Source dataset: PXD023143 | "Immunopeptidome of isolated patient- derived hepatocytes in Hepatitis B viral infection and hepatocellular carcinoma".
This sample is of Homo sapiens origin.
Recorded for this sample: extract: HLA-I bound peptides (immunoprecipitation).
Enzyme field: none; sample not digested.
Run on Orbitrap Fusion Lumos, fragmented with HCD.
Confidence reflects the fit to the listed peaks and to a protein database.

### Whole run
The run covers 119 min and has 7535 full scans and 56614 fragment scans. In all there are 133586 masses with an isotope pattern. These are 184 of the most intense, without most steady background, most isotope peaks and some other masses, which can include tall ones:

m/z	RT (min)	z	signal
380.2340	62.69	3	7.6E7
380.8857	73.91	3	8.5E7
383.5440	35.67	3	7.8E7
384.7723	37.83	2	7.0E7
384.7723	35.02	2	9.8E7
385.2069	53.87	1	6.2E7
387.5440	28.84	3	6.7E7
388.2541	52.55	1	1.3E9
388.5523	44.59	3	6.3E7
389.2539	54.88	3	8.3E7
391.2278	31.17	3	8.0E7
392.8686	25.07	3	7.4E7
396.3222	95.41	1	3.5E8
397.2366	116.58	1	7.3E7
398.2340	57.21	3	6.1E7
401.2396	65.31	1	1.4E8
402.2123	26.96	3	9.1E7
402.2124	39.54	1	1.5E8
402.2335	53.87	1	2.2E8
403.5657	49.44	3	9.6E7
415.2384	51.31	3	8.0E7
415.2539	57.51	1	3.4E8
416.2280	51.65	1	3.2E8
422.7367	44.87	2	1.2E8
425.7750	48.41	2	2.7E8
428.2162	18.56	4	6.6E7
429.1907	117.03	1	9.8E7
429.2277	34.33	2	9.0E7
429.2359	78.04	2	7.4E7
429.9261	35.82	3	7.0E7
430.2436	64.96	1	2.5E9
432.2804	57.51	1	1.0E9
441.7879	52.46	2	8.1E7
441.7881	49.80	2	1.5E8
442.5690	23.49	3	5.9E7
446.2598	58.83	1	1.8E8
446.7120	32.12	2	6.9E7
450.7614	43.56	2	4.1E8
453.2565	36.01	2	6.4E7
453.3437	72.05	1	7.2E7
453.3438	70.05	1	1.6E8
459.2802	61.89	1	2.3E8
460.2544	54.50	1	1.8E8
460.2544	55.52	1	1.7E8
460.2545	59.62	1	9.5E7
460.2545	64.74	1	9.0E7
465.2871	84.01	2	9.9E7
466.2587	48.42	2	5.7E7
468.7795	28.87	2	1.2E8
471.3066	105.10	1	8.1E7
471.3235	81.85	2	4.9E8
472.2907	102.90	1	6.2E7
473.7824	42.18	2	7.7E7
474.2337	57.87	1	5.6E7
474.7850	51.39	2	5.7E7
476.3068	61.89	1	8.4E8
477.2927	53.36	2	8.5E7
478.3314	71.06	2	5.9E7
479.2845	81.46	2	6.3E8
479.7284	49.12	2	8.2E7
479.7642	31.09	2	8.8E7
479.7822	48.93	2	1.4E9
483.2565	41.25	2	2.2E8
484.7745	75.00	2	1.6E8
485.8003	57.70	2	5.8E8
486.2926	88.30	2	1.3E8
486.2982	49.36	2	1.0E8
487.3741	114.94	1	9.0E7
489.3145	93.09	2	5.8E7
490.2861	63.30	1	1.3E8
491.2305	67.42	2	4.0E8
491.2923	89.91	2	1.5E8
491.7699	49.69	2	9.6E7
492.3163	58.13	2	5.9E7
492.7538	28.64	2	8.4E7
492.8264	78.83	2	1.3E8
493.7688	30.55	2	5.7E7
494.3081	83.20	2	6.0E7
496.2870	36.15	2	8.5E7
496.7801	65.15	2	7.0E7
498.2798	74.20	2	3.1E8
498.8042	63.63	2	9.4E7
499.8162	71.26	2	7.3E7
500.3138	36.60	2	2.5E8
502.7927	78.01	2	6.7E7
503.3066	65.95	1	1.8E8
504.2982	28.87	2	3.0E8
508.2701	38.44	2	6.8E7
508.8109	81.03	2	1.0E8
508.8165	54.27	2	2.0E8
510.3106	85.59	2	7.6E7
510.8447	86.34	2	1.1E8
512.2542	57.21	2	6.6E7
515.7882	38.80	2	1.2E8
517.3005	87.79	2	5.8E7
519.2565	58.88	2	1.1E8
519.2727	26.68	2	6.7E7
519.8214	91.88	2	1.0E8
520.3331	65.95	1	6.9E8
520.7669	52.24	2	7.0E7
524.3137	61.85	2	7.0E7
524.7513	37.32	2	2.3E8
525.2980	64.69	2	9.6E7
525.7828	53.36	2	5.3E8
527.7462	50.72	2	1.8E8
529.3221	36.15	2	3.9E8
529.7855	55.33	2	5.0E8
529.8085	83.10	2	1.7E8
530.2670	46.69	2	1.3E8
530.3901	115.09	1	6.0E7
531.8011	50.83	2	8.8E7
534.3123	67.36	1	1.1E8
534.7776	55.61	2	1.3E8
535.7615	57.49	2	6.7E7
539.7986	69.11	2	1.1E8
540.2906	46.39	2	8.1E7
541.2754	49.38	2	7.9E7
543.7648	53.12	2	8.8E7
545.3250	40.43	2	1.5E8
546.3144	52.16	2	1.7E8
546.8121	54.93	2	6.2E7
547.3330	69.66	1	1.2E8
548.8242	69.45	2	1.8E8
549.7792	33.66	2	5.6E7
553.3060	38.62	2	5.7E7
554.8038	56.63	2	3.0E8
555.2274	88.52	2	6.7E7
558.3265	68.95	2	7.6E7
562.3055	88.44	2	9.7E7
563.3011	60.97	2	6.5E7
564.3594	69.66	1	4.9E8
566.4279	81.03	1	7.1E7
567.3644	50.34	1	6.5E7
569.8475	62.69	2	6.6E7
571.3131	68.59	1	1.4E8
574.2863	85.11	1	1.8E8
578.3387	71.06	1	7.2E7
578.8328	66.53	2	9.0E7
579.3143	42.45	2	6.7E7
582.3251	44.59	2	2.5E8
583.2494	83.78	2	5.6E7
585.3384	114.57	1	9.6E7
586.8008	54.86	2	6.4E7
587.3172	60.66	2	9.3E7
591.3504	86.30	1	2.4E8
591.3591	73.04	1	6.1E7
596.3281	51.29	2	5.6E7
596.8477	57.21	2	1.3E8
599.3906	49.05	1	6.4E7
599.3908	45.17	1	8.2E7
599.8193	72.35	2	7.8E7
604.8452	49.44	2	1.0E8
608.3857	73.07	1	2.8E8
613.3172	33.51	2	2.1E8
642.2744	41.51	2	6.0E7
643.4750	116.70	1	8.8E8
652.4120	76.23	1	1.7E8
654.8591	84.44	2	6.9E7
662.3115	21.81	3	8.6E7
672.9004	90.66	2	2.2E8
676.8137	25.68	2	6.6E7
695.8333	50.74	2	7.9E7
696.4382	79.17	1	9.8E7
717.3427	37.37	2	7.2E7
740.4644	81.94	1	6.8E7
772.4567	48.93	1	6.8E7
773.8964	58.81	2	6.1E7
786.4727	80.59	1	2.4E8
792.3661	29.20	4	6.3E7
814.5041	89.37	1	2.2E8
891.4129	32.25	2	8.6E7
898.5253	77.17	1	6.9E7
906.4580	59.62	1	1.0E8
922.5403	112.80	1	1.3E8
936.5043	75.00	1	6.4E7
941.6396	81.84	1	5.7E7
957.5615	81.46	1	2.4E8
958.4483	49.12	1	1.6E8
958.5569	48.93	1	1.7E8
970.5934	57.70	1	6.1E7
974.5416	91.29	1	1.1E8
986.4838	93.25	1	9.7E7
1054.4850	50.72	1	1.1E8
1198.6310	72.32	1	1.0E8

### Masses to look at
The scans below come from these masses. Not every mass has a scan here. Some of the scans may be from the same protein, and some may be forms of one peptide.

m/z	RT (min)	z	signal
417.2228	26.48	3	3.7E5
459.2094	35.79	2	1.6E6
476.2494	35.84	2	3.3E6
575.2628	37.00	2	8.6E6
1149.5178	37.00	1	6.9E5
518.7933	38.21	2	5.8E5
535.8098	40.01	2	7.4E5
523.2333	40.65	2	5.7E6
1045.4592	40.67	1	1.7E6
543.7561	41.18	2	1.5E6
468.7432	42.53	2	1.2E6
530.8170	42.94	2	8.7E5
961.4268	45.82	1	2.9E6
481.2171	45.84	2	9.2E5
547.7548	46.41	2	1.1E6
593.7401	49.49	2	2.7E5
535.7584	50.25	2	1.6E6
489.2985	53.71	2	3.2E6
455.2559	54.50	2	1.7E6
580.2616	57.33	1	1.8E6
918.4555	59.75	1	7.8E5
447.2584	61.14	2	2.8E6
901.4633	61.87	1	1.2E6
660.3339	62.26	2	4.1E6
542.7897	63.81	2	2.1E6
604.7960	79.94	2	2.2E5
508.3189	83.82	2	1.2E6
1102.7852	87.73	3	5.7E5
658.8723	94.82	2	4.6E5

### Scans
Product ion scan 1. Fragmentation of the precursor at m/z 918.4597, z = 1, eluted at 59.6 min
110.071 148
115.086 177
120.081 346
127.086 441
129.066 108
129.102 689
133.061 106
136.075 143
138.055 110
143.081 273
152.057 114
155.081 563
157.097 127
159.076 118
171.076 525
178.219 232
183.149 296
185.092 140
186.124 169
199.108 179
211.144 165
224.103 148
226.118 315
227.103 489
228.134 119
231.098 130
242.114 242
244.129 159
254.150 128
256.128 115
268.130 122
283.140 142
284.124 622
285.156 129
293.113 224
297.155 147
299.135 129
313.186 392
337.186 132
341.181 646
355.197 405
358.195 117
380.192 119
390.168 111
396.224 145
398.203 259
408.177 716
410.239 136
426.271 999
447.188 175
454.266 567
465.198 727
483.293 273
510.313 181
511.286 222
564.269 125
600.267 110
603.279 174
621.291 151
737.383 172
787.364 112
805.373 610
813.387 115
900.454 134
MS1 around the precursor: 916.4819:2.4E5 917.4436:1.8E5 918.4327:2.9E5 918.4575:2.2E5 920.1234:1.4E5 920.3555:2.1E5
Proposed peptides:
  LPSGVGPEY (0.99)
Labelled peaks:
136.075 → imm(Y)
183.149 → a2
211.144 → b2
224.103 → PSG-H2O internal
226.118 → SGV-H2O internal
242.114 → PSG internal
244.129 → SGV internal
254.150 → VGP internal
284.124 → GPE internal
293.113 → y2-H2O
337.186 → b4-H2O
341.181 → PSGV internal
355.197 → b4
390.168 → y3-H2O
398.203 → PSGVG internal
408.177 → y3
426.271 → a5
447.188 → y4-H2O
454.266 → b5
465.198 → y4
483.293 → a6
511.286 → b6
564.269 → y5
603.279 → y6-H2O
621.291 → y6
737.383 → b8
787.364 → y8-H2O
805.373 → y8
900.454 → precursor-H2O

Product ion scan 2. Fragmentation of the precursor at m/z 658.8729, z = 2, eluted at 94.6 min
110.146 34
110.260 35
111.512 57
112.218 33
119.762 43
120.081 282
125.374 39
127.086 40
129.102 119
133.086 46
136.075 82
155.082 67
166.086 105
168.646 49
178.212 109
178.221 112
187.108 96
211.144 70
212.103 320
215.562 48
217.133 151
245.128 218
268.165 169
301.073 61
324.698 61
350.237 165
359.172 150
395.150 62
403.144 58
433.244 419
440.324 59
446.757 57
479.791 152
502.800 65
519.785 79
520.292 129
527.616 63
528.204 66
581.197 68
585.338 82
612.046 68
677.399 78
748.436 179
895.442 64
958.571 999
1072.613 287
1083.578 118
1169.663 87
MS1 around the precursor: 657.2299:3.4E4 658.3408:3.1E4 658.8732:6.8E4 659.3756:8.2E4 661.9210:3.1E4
Proposed peptides:
  FPNPLAERIIF (0.99)
Labelled peaks:
120.081 → imm(F)
166.086 → y1
211.144 → PL internal
212.103 → PN internal
217.133 → a2
245.128 → b2
359.172 → b3
479.791 → y8^2
519.785 → b9^2
585.338 → y10^2
677.399 → y5
748.436 → y6
958.571 → y8
1072.613 → y9
1169.663 → y10

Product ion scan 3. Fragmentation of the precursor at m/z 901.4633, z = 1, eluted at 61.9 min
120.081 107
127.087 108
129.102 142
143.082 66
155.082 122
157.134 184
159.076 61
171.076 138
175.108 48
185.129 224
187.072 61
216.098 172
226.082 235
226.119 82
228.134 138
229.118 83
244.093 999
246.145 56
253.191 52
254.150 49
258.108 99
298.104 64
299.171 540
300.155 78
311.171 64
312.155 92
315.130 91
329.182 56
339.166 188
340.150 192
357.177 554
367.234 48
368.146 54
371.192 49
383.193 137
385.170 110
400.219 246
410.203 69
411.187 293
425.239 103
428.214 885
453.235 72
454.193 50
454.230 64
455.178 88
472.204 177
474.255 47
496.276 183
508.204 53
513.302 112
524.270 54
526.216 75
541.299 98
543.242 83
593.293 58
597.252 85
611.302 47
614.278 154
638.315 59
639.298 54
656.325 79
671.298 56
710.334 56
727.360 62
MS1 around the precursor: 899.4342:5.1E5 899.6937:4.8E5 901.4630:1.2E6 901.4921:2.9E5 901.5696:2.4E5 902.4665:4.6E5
Proposed peptides:
  ALNEIDAGV (0.98)
Labelled peaks:
157.134 → a2
175.108 → y2
185.129 → b2
228.134 → y3-H2O
244.093 → DAG internal
246.145 → y3
299.171 → b3
300.155 → IDA internal
339.166 → LNE-H2O internal
357.177 → LNE internal
400.219 → a4
410.203 → b4-H2O
411.187 → b4-NH3
428.214 → b4
472.204 → NEID internal
474.255 → y5
513.302 → a5
524.270 → b5-NH3
541.299 → b5
638.315 → b6-H2O
639.298 → b6-NH3
656.325 → b6
710.334 → b7-NH3
727.360 → b7

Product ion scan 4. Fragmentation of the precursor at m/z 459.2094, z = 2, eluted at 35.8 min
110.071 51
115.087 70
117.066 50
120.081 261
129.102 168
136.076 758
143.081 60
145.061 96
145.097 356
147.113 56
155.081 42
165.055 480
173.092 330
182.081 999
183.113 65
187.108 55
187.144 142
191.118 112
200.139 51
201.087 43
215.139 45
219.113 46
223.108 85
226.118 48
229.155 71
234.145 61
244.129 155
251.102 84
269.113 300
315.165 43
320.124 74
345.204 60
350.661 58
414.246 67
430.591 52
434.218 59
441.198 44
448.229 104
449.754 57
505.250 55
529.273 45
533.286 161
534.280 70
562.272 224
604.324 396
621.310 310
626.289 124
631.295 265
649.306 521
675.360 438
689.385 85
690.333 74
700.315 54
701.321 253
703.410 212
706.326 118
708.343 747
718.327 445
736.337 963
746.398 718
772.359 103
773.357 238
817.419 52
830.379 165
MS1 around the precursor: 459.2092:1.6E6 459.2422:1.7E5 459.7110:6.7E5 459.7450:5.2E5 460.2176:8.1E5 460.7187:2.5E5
Proposed peptides:
  SGFRGGSSY (0.99)
Labelled peaks:
117.066 → a2
120.081 → imm(F)
136.076 → imm(Y)
145.061 → b2
182.081 → y1
251.102 → y2-H2O
269.113 → y2
448.229 → b4
505.250 → b5
534.280 → a6
562.272 → b6
621.310 → a7
626.289 → y6
631.295 → b7-H2O
649.306 → b7
708.343 → a8
718.327 → b8-H2O
736.337 → b8
773.357 → y7
830.379 → y8

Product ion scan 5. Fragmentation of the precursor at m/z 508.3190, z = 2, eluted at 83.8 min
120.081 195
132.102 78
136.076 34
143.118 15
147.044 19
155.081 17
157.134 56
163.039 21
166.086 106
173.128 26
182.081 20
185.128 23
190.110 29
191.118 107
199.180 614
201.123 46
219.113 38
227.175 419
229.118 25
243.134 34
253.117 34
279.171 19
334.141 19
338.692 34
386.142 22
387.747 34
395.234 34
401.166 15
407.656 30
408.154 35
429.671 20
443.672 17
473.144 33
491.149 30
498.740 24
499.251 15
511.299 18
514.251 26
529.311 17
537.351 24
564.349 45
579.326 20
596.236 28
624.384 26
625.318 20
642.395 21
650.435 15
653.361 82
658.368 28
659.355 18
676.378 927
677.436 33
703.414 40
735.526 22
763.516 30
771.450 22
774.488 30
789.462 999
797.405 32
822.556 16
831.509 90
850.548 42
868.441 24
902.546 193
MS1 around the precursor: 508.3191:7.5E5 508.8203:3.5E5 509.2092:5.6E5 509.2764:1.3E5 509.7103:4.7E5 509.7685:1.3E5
Proposed peptides:
  IIIPRGLSF (0.99)
Labelled peaks:
120.081 → imm(F)
166.086 → y1
173.128 → LS-CO internal
199.180 → a2
201.123 → LS internal
227.175 → b2
253.117 → y2
338.692 → y6^2
395.234 → y7^2
511.299 → PRGLS internal
579.326 → y5
650.435 → b6
658.368 → y6-H2O
659.355 → y6-NH3
676.378 → y6
735.526 → a7
763.516 → b7
771.450 → y7-H2O
789.462 → y7
822.556 → a8
850.548 → b8
902.546 → y8

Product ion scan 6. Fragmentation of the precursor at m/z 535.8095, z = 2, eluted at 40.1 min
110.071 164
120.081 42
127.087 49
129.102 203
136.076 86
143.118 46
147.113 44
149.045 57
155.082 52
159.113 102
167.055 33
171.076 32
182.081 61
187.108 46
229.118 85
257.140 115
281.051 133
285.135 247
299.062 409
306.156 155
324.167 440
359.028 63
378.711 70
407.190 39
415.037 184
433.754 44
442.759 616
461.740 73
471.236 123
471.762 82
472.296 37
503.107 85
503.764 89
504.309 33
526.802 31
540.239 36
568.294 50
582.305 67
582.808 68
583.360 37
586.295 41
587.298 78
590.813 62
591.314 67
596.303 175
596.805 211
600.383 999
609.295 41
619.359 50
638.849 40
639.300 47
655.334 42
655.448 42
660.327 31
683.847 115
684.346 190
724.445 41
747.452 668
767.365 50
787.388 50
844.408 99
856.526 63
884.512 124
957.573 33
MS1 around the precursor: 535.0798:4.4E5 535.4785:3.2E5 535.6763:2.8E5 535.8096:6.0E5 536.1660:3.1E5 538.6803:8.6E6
Proposed peptides:
  SVHFPLRSK (0.99)
Labelled peaks:
110.071 → imm(H)
120.081 → imm(F)
129.102 → y1-H2O
147.113 → y1
159.113 → a2
187.108 → b2
257.140 → HF-CO internal
285.135 → HF internal
306.156 → b3-H2O
324.167 → b3
433.754 → y7-H2O^2
442.759 → y7^2
471.236 → b4
526.802 → precursor-H2O^2
568.294 → b5
583.360 → y5-NH3
600.383 → y5
747.452 → y6
884.512 → y7

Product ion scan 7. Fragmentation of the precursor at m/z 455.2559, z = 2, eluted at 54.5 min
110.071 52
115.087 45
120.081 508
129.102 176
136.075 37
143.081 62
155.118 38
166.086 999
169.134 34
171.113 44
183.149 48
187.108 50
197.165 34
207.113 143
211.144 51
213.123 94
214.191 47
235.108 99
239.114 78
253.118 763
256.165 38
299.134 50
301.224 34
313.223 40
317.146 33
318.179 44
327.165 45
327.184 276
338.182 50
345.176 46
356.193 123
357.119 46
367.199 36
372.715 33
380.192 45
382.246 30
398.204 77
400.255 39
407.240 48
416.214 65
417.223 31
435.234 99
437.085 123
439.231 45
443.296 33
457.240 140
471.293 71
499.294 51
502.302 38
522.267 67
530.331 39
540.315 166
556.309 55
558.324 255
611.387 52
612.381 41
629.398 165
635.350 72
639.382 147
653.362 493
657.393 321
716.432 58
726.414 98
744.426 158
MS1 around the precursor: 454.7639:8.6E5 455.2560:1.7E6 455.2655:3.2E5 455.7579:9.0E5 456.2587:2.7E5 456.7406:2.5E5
Proposed peptides:
  KIASASVSF (0.99)
Labelled peaks:
120.081 → imm(F)
166.086 → y1
187.108 → SV internal
214.191 → a2
235.108 → y2-H2O
253.118 → y2
313.223 → b3
317.146 → ASAS internal
345.176 → SASV internal
372.715 → b8^2
382.246 → b4-H2O
400.255 → b4
443.296 → a5
471.293 → b5
530.331 → a6
540.315 → b6-H2O
558.324 → b6
629.398 → a7
639.382 → b7-H2O
657.393 → b7
716.432 → a8
726.414 → b8-H2O
744.426 → b8

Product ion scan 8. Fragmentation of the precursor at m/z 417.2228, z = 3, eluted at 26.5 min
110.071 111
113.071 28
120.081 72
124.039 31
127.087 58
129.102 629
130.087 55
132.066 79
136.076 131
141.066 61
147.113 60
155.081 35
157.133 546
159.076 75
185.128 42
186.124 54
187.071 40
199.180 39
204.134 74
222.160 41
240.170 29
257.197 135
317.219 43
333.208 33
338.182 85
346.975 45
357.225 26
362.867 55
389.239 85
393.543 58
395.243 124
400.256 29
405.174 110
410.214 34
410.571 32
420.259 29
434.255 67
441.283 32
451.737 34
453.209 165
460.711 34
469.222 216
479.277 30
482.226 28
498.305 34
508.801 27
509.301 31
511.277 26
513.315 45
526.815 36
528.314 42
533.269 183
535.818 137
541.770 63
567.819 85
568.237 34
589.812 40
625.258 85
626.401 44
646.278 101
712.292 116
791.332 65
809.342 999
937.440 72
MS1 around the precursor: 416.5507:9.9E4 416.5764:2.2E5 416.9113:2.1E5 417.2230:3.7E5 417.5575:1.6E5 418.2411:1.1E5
Proposed peptides:
  AIKKPSGDDRY (0.99)
Labelled peaks:
136.076 → imm(Y)
157.133 → a2
185.128 → b2
257.197 → KK internal
338.182 → y2
393.543 → y10^3
405.174 → y7^2
441.283 → KKPS internal
453.209 → y3
460.711 → y8-NH3^2
469.222 → y8^2
533.269 → y9^2
568.237 → y4
589.812 → y10^2
625.258 → y5
712.292 → y6
791.332 → y7-H2O
809.342 → y7
937.440 → y8

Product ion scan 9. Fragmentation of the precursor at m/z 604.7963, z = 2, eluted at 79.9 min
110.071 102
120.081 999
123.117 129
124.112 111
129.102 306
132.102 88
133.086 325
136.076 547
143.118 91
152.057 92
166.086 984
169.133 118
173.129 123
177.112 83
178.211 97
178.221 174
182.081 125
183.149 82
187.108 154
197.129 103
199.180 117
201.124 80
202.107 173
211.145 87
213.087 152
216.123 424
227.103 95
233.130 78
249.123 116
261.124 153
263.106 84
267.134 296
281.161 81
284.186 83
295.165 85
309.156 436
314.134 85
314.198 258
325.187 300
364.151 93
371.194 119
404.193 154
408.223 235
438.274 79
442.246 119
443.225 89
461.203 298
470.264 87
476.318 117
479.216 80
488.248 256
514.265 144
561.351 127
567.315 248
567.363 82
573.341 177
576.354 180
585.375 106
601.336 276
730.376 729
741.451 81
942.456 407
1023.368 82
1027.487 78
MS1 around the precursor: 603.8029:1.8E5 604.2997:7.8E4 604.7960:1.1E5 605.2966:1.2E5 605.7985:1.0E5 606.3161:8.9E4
Proposed peptides:
  YPVQIEPDTF (0.99)
Labelled peaks:
120.081 → imm(F)
136.076 → imm(Y)
166.086 → y1
169.133 → PV-CO internal
197.129 → PV internal
213.087 → PD internal
227.103 → EP internal
233.130 → a2
249.123 → y2-H2O
261.124 → b2
267.134 → y2
314.134 → PDT internal
325.187 → PVQ internal
364.151 → y3-H2O
371.194 → QIE internal
438.274 → PVQI internal
461.203 → y4-H2O
470.264 → VQIE internal
479.216 → y4
488.248 → b4
567.315 → PVQIE internal
573.341 → a5
601.336 → b5
730.376 → b6
942.456 → b8

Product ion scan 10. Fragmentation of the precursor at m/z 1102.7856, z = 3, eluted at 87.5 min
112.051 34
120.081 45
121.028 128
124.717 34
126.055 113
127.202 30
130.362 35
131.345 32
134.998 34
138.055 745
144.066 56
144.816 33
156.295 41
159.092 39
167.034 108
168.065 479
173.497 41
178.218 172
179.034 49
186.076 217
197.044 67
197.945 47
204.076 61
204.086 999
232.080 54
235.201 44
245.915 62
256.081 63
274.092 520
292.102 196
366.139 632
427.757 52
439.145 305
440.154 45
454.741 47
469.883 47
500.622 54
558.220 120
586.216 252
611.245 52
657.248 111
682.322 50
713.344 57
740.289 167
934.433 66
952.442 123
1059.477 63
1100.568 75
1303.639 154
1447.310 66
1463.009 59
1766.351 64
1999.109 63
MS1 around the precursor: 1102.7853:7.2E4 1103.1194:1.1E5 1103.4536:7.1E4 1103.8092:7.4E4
Proposed peptides: unidentified

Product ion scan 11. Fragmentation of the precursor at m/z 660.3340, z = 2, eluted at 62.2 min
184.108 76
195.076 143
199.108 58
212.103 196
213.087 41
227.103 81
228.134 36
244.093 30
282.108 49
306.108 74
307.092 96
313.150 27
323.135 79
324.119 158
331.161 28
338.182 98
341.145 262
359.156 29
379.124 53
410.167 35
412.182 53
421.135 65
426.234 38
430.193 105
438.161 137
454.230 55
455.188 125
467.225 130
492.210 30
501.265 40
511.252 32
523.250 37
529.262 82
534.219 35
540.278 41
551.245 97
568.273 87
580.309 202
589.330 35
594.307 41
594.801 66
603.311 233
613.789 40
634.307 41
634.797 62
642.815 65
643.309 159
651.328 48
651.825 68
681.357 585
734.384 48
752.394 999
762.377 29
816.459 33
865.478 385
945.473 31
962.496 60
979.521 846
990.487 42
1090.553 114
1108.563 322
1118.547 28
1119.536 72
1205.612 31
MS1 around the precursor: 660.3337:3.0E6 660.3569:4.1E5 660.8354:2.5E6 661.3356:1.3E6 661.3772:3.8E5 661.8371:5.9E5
Proposed peptides:
  NPENLATLERY (0.99)
Labelled peaks:
184.108 → a2
195.076 → b2-NH3
199.108 → PE-CO internal
212.103 → b2
227.103 → PE internal
228.134 → NL internal
244.093 → EN internal
313.150 → a3
323.135 → b3-H2O
324.119 → b3-NH3
338.182 → y2
341.145 → b3
438.161 → b4-NH3
454.230 → PENL internal
455.188 → b4
467.225 → y3
540.278 → a5
551.245 → b5-NH3
568.273 → b5
580.309 → y4
594.307 → y10-H2O^2
594.801 → y10-NH3^2
603.311 → y10^2
651.328 → precursor-H2O^2
651.825 → precursor-NH3^2
681.357 → y5
734.384 → y6-H2O
752.394 → y6
865.478 → y7
962.496 → y8-NH3
979.521 → y8
1090.553 → y9-H2O
1108.563 → y9
1205.612 → y10

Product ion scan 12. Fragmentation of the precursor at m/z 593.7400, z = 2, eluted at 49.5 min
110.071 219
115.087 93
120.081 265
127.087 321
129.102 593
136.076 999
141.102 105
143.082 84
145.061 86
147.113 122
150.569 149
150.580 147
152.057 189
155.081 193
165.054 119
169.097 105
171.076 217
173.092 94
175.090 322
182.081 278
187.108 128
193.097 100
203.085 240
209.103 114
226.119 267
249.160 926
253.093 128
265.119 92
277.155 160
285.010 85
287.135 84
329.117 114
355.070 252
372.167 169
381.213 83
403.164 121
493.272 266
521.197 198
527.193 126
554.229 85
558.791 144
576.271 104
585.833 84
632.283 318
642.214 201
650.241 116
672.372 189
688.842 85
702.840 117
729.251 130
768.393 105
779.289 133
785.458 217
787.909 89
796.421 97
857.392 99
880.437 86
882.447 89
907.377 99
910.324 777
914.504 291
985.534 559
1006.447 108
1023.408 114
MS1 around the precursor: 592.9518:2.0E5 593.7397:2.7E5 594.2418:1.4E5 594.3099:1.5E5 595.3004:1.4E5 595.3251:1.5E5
Proposed peptides:
  YIMEEHDSY (0.99)
Labelled peaks:
110.071 → imm(H)
136.076 → imm(Y)
182.081 → y1
249.160 → a2
277.155 → b2
521.197 → y4
527.193 → MEEH internal
650.241 → y5
779.289 → y6
910.324 → y7
1023.408 → y8

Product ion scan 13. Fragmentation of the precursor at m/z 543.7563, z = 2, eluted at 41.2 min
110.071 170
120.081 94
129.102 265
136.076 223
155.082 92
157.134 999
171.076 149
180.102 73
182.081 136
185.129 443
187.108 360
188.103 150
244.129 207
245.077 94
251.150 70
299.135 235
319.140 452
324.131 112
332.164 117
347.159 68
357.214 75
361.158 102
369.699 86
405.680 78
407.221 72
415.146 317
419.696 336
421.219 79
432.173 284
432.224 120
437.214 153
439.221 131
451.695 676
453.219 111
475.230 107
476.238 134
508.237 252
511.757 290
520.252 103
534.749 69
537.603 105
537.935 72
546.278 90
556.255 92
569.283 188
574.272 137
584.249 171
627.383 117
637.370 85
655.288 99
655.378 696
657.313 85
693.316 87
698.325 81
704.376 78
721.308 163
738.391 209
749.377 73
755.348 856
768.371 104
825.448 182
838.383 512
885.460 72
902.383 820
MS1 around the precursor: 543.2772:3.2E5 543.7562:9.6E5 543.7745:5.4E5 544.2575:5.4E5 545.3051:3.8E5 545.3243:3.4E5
Proposed peptides:
  ALM(ox)GEHIHY (0.99)
Labelled peaks:
110.071 → imm(H)
136.076 → imm(Y)
157.134 → a2
182.081 → y1
185.129 → b2
251.150 → HI internal
319.140 → y2
324.131 → GEH internal
332.164 → b3
419.696 → y7-CH4SO^2
432.224 → y3
437.214 → GEHI internal
451.695 → y7^2
453.219 → b8^2
476.238 → y8-CH4SO^2
508.237 → y8^2
511.757 → precursor-CH4SO^2
534.749 → precursor-H2O^2
569.283 → y4
655.288 → b6
698.325 → y5
704.376 → b7-CH4SO
755.348 → y6
768.371 → b7
838.383 → y7-CH4SO
902.383 → y7

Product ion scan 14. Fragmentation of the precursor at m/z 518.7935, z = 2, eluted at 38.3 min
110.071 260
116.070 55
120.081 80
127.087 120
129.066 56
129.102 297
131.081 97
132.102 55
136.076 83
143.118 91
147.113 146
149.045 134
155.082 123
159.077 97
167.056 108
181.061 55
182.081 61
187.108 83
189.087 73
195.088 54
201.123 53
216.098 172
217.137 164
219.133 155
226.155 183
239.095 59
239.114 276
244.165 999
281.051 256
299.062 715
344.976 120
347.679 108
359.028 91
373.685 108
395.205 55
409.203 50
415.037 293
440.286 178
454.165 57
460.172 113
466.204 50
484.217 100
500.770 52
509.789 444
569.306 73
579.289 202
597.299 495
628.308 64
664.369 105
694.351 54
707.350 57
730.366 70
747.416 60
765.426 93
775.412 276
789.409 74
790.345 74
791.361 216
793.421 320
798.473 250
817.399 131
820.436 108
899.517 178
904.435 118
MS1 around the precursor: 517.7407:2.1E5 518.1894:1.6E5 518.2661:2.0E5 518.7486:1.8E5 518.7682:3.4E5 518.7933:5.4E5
Proposed peptides:
  HTSSAIPVPK (0.99)
Labelled peaks:
110.071 → imm(H)
129.102 → y1-H2O
131.081 → SA-CO internal
147.113 → y1
159.077 → SA internal
189.087 → TS internal
226.155 → y2-H2O
239.114 → b2
244.165 → y2
347.679 → b7^2
440.286 → y4
466.204 → b5-H2O
484.217 → b5
509.789 → precursor-H2O^2
569.306 → a6
579.289 → b6-H2O
597.299 → b6
694.351 → b7
765.426 → a8
775.412 → b8-H2O
793.421 → b8
798.473 → y8
899.517 → y9
Probably mixed in: SQIRNM(ox)ASL, charge 2, m/z 518.27; its peaks: y1 132.102, b2 216.098, y2 219.133, y6 707.350, b7 817.399, y7 820.436, b8 904.435

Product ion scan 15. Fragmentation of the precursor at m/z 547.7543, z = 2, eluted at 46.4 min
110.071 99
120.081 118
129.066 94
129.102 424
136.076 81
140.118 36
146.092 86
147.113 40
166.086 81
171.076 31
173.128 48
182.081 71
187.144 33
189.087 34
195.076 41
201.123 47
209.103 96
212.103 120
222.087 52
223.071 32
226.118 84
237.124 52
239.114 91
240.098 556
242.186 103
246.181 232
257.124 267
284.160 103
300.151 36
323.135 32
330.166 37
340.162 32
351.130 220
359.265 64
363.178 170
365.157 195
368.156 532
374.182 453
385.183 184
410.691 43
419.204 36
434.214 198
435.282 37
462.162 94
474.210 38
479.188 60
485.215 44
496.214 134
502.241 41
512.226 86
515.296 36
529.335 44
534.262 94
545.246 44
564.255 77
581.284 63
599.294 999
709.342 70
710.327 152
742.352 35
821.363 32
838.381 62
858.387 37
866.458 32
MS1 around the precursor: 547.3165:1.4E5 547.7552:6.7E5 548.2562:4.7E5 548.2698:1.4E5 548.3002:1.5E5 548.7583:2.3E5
Proposed peptides:
  (pyro)-QQQQPQHAF (0.99)
Labelled peaks:
110.071 → imm(H)
120.081 → imm(F)
166.086 → y1
209.103 → HA internal
212.103 → a2
222.087 → b2-H2O
223.071 → b2-NH3
226.118 → QP internal
237.124 → y2
240.098 → b2
257.124 → QQ internal
300.151 → y5^2
340.162 → a3
351.130 → b3-NH3
363.178 → PQH internal
368.156 → b3
374.182 → y3
385.183 → QQQ internal
434.214 → PQHA internal
479.188 → b4-NH3
485.215 → y4-NH3
496.214 → b4
502.241 → y4
599.294 → y5
710.327 → y6-NH3
838.381 → y7-NH3
858.387 → b7

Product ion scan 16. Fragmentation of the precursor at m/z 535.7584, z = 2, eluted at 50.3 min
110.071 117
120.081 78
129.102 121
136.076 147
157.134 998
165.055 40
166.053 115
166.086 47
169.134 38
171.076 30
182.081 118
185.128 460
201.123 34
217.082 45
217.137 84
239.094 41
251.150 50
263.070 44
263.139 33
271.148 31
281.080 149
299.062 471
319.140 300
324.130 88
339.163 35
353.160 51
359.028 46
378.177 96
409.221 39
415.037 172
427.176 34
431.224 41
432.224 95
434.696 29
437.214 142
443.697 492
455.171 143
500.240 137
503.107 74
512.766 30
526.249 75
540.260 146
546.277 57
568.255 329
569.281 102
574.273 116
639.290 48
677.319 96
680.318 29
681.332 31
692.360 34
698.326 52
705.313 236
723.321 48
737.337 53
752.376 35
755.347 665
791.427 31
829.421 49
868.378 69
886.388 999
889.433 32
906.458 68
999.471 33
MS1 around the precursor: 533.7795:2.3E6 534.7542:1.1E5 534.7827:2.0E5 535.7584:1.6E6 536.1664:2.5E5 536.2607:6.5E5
Relative to scan 13, this peptide measures about 16.00 Da lighter. Shared peaks include scan 13's b2, y1, y2, y3, y4, y5 and y6. Shifted by that mass, divided by the ion's charge: that scan's b6 to 639.290, b7 to 752.376, y7 to 886.388, y7^2 to 443.697, y8^2 to 500.240.
Proposed peptides:
  ALMGEHIHY (0.99)
Labelled peaks:
110.071 → imm(H)
136.076 → imm(Y)
157.134 → a2
182.081 → y1
185.128 → b2
251.150 → HI internal
319.140 → y2
324.130 → GEH internal
378.177 → y6^2
432.224 → y3
434.696 → y7-H2O^2
437.214 → GEHI internal
443.697 → y7^2
455.171 → MGEH internal
500.240 → y8^2
569.281 → y4
639.290 → b6
680.318 → y5-H2O
698.326 → y5
737.337 → y6-H2O
752.376 → b7
755.347 → y6
868.378 → y7-H2O
886.388 → y7
889.433 → b8
999.471 → y8

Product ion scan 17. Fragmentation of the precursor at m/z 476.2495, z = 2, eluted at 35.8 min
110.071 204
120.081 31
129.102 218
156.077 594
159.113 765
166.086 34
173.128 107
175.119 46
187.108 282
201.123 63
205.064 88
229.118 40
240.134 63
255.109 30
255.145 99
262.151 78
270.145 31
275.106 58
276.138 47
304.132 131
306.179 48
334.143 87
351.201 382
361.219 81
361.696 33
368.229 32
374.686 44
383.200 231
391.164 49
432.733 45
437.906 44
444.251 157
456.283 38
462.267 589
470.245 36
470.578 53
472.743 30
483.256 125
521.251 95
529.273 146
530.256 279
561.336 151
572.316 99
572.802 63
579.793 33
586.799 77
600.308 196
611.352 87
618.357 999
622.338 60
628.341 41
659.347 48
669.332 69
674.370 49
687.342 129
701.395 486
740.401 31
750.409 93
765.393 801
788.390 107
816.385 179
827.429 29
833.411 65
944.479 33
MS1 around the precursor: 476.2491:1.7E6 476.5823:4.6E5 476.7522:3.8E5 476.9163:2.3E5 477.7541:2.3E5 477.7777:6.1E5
Proposed peptides:
  SVM(ox)GVTVSR (0.99)
Labelled peaks:
159.113 → a2
173.128 → VT-CO internal
175.119 → y1
187.108 → b2
201.123 → VT internal
205.064 → M(ox)G internal
262.151 → y2
270.145 → b3-CH4SO
304.132 → VM(ox)G internal
334.143 → b3
351.201 → y7-CH4SO^2
361.219 → y3
374.686 → y7-NH3^2
383.200 → y7^2
391.164 → b4
432.733 → y8^2
444.251 → precursor-CH4SO^2
462.267 → y4
561.336 → y5
618.357 → y6
701.395 → y7-CH4SO
765.393 → y7

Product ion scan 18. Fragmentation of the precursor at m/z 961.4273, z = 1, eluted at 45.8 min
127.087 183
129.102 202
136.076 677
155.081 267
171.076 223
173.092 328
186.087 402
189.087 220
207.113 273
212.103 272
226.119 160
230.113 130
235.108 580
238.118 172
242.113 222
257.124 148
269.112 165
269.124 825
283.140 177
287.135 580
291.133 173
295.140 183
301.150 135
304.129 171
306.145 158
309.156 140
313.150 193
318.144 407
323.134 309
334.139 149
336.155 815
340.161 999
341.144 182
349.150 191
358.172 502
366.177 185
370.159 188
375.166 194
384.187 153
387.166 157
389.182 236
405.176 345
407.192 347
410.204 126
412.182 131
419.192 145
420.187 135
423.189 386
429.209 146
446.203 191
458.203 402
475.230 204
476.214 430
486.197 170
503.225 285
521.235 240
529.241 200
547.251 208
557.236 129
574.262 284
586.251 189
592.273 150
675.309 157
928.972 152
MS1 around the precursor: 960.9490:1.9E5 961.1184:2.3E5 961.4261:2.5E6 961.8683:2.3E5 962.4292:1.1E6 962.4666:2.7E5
Proposed peptides:
  GQTAYATSY (0.99)
Labelled peaks:
136.076 → imm(Y)
186.087 → b2
269.112 → y2
283.140 → QTA-H2O internal
287.135 → b3
301.150 → QTA internal
306.145 → AYA internal
318.144 → TAY-H2O internal
336.155 → TAY internal
340.161 → b4-H2O
341.144 → b4-NH3
358.172 → b4
370.159 → y3
407.192 → TAYA internal
423.189 → y4-H2O
503.225 → b5-H2O
521.235 → b5
574.262 → b6-H2O
586.251 → y5-H2O
592.273 → b6

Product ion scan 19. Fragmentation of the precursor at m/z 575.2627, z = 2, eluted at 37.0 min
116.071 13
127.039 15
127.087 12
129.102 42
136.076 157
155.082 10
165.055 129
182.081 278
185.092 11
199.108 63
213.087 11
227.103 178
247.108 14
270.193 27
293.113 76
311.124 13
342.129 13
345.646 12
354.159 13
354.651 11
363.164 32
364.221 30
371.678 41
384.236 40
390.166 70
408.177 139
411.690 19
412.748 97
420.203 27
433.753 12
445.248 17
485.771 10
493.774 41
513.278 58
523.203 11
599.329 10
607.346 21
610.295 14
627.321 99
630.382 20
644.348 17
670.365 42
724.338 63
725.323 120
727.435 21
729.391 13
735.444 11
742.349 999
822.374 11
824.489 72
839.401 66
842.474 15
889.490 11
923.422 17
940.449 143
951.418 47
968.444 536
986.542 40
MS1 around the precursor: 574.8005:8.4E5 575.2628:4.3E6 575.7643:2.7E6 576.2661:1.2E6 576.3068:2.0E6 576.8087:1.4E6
Proposed peptides:
  RINENDPEY (0.99)
Labelled peaks:
136.076 → imm(Y)
182.081 → y1
185.092 → DP-CO internal
199.108 → PE-CO internal
213.087 → DP internal
227.103 → PE internal
270.193 → b2
293.113 → y2-H2O
311.124 → y2
342.129 → DPE internal
363.164 → b6-NH3^2
371.678 → b6^2
384.236 → b3
390.166 → y3-H2O
408.177 → y3
411.690 → b7-NH3^2
420.203 → b7^2
513.278 → b4
523.203 → y4
599.329 → a5
610.295 → b5-NH3
627.321 → b5
724.338 → b6-H2O
725.323 → b6-NH3
742.349 → b6
822.374 → b7-NH3
839.401 → b7
940.449 → a8
951.418 → b8-NH3
968.444 → b8

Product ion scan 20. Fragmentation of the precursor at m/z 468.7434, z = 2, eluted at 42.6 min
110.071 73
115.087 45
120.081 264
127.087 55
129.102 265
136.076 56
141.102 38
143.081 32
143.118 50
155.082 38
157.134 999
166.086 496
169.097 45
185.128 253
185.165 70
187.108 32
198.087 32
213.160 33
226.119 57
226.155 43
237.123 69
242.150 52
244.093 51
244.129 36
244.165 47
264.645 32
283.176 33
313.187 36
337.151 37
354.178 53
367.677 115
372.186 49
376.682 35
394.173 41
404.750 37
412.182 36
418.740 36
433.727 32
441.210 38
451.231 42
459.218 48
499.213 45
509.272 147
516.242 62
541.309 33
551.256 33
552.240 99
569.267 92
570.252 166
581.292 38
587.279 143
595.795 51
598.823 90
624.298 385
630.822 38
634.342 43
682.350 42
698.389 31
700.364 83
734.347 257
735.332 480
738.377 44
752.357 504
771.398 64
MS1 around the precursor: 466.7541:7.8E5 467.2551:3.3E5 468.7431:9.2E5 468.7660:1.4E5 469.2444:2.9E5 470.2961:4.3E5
Proposed peptides:
  ALQDKGSAF (0.99)
Labelled peaks:
120.081 → imm(F)
157.134 → a2
166.086 → y1
185.128 → b2
237.123 → y2
242.150 → LQ internal
244.093 → QD internal
244.129 → DK internal
313.187 → b3
367.677 → y7-H2O^2
372.186 → QDK internal
376.682 → y7^2
509.272 → y5
624.298 → y6
682.350 → b7-H2O
700.364 → b7
734.347 → y7-H2O
735.332 → y7-NH3
752.357 → y7
771.398 → b8

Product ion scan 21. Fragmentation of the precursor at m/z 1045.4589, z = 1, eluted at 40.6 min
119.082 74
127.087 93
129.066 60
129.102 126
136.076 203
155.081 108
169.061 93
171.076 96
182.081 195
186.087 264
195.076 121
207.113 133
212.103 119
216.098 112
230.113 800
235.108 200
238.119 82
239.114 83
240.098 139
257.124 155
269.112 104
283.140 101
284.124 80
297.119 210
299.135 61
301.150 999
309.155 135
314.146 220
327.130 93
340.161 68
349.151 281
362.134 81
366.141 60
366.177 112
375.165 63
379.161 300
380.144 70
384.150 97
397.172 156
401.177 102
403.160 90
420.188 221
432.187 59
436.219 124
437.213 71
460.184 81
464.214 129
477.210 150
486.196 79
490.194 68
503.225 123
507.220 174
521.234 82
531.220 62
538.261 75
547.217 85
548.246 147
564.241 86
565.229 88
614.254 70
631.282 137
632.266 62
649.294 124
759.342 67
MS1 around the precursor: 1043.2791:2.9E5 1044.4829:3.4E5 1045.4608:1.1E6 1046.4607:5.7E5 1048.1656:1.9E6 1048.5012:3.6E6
Proposed peptides:
  TQAYGQQSY (0.99)
Labelled peaks:
136.076 → imm(Y)
182.081 → y1
230.113 → b2
269.112 → y2
301.150 → b3
314.146 → GQQ internal
349.151 → YGQ internal
379.161 → y3-H2O
397.172 → y3
401.177 → GQQS internal
420.188 → QAYG internal
436.219 → a4
464.214 → b4
477.210 → YGQQ internal
503.225 → b5-H2O
507.220 → y4-H2O
521.234 → b5
564.241 → y5-H2O
565.229 → y5-NH3
631.282 → b6-H2O
632.266 → b6-NH3
649.294 → b6
759.342 → b7-H2O

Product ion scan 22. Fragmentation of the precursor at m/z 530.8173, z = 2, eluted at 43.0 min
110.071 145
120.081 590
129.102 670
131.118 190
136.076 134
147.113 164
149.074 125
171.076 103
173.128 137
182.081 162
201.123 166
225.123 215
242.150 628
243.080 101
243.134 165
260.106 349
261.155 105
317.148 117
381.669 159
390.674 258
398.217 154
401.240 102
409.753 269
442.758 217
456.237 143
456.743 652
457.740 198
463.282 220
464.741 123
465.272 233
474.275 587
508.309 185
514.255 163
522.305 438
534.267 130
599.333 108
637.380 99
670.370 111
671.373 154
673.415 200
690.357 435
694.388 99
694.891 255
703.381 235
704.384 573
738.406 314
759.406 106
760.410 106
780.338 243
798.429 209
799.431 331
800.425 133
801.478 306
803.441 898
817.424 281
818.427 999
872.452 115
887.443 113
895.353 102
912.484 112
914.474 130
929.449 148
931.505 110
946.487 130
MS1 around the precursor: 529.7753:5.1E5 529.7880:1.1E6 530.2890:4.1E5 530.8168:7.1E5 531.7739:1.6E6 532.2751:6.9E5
Proposed peptides:
  FQRKLGAQL (0.85)
  something else (0.15)
Labelled peaks:
120.081 → imm(F)
242.150 → y2-H2O
243.134 → y2-NH3
401.240 → b7^2
465.272 → b8^2
522.305 → precursor-NH3^2
673.415 → b5
801.478 → b7

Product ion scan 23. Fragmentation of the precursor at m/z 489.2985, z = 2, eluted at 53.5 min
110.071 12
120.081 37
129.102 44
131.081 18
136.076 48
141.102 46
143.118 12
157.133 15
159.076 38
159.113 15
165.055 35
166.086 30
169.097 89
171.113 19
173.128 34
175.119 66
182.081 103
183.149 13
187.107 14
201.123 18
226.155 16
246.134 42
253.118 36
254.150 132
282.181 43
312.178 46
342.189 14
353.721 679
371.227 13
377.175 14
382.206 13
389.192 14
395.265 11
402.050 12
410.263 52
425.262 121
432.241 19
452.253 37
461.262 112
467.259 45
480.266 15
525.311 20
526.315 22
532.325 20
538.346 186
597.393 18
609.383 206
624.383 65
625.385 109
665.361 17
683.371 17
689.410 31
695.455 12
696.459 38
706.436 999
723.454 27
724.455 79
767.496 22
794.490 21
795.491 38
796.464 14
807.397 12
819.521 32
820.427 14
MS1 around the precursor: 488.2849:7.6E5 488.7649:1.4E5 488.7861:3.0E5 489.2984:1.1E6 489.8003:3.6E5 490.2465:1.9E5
Proposed peptides:
  ASLPAIIHR (0.99)
Labelled peaks:
110.071 → imm(H)
131.081 → a2
141.102 → PA-CO internal
159.076 → b2
169.097 → PA internal
173.128 → SL-CO internal
175.119 → y1
201.123 → SL internal
254.150 → b3-H2O
282.181 → LPA internal
312.178 → y2
353.721 → y6^2
395.265 → LPAI internal
410.263 → y7^2
425.262 → y3
532.325 → PAIIH internal
538.346 → y4
609.383 → y5
689.410 → y6-NH3
706.436 → y6
819.521 → y7

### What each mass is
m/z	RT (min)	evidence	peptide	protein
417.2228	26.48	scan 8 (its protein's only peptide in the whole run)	AIKKPSGDDRY	IRAK4 (rests on one peptide)
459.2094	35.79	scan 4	SGFRGGSSY	BLTP1
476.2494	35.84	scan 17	SVM(ox)GVTVSR	DIP2B
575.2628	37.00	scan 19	RINENDPEY	ADD3
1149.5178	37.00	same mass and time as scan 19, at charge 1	RINENDPEY	ADD3
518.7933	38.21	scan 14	HTSSAIPVPK	UVRAG
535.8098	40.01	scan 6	SVHFPLRSK	BLTP1
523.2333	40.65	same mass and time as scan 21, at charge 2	TQAYGQQSY	EWSR1
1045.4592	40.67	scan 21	TQAYGQQSY	EWSR1
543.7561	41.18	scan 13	ALM(ox)GEHIHY	CITED2
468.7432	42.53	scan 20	ALQDKGSAF	UVRAG
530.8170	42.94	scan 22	FQRKLGAQL	GBP2
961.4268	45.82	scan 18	GQTAYATSY	EWSR1
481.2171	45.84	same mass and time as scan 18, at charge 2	GQTAYATSY	EWSR1
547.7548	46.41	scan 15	(pyro)-QQQQPQHAF	CITED2
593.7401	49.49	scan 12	YIMEEHDSY	BLTP1
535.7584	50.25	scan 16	ALMGEHIHY	CITED2
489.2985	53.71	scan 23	ASLPAIIHR	AGTR1
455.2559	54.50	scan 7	KIASASVSF	AGTR1
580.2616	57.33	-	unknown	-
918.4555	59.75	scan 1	LPSGVGPEY	ARHGEF18
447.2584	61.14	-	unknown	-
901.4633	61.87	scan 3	ALNEIDAGV	PFKFB3 (or a close relative)
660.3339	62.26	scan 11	NPENLATLERY	EIF3K
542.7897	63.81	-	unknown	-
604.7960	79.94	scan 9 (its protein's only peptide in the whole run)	YPVQIEPDTF	BTBD3 (rests on one peptide)
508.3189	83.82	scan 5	IIIPRGLSF	ADD3
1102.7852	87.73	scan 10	unknown	-
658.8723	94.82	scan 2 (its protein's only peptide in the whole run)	FPNPLAERIIF	RAMP2 (rests on one peptide)

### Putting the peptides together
- Scans 4, 6 and 12: 3 peptides of Bridge-like lipid transfer protein family member 1 (BLTP1, Q2LD37). These scans cover residues 2078-2086, 3058-3066 and 4794-4802 of its 5005 residues.
- Scans 5 and 19: 2 peptides of Gamma-adducin (ADD3, Q9UEY8). These scans cover residues 27-35 and 173-181 of its 706 residues.
- Scans 7 and 23: 2 peptides of Type-1 angiotensin II receptor (AGTR1, P30556). These scans cover residues 102-110 and 159-167 of its 359 residues.
- Scans 13, 15 and 16: 2 peptides of Cbp/p300-interacting transactivator 2 (CITED2, Q99967). These scans cover residues 40-48 and 50-58 of its 270 residues.
- Scans 14 and 20: 2 peptides of UV radiation resistance-associated gene protein (UVRAG, Q9P2Y5). These scans cover residues 271-279 and 470-479 of its 699 residues.
- Scans 18 and 21: 2 peptides of RNA-binding protein EWS (EWSR1, Q01844). These scans cover residues 33-41 and 62-70 of its 656 residues.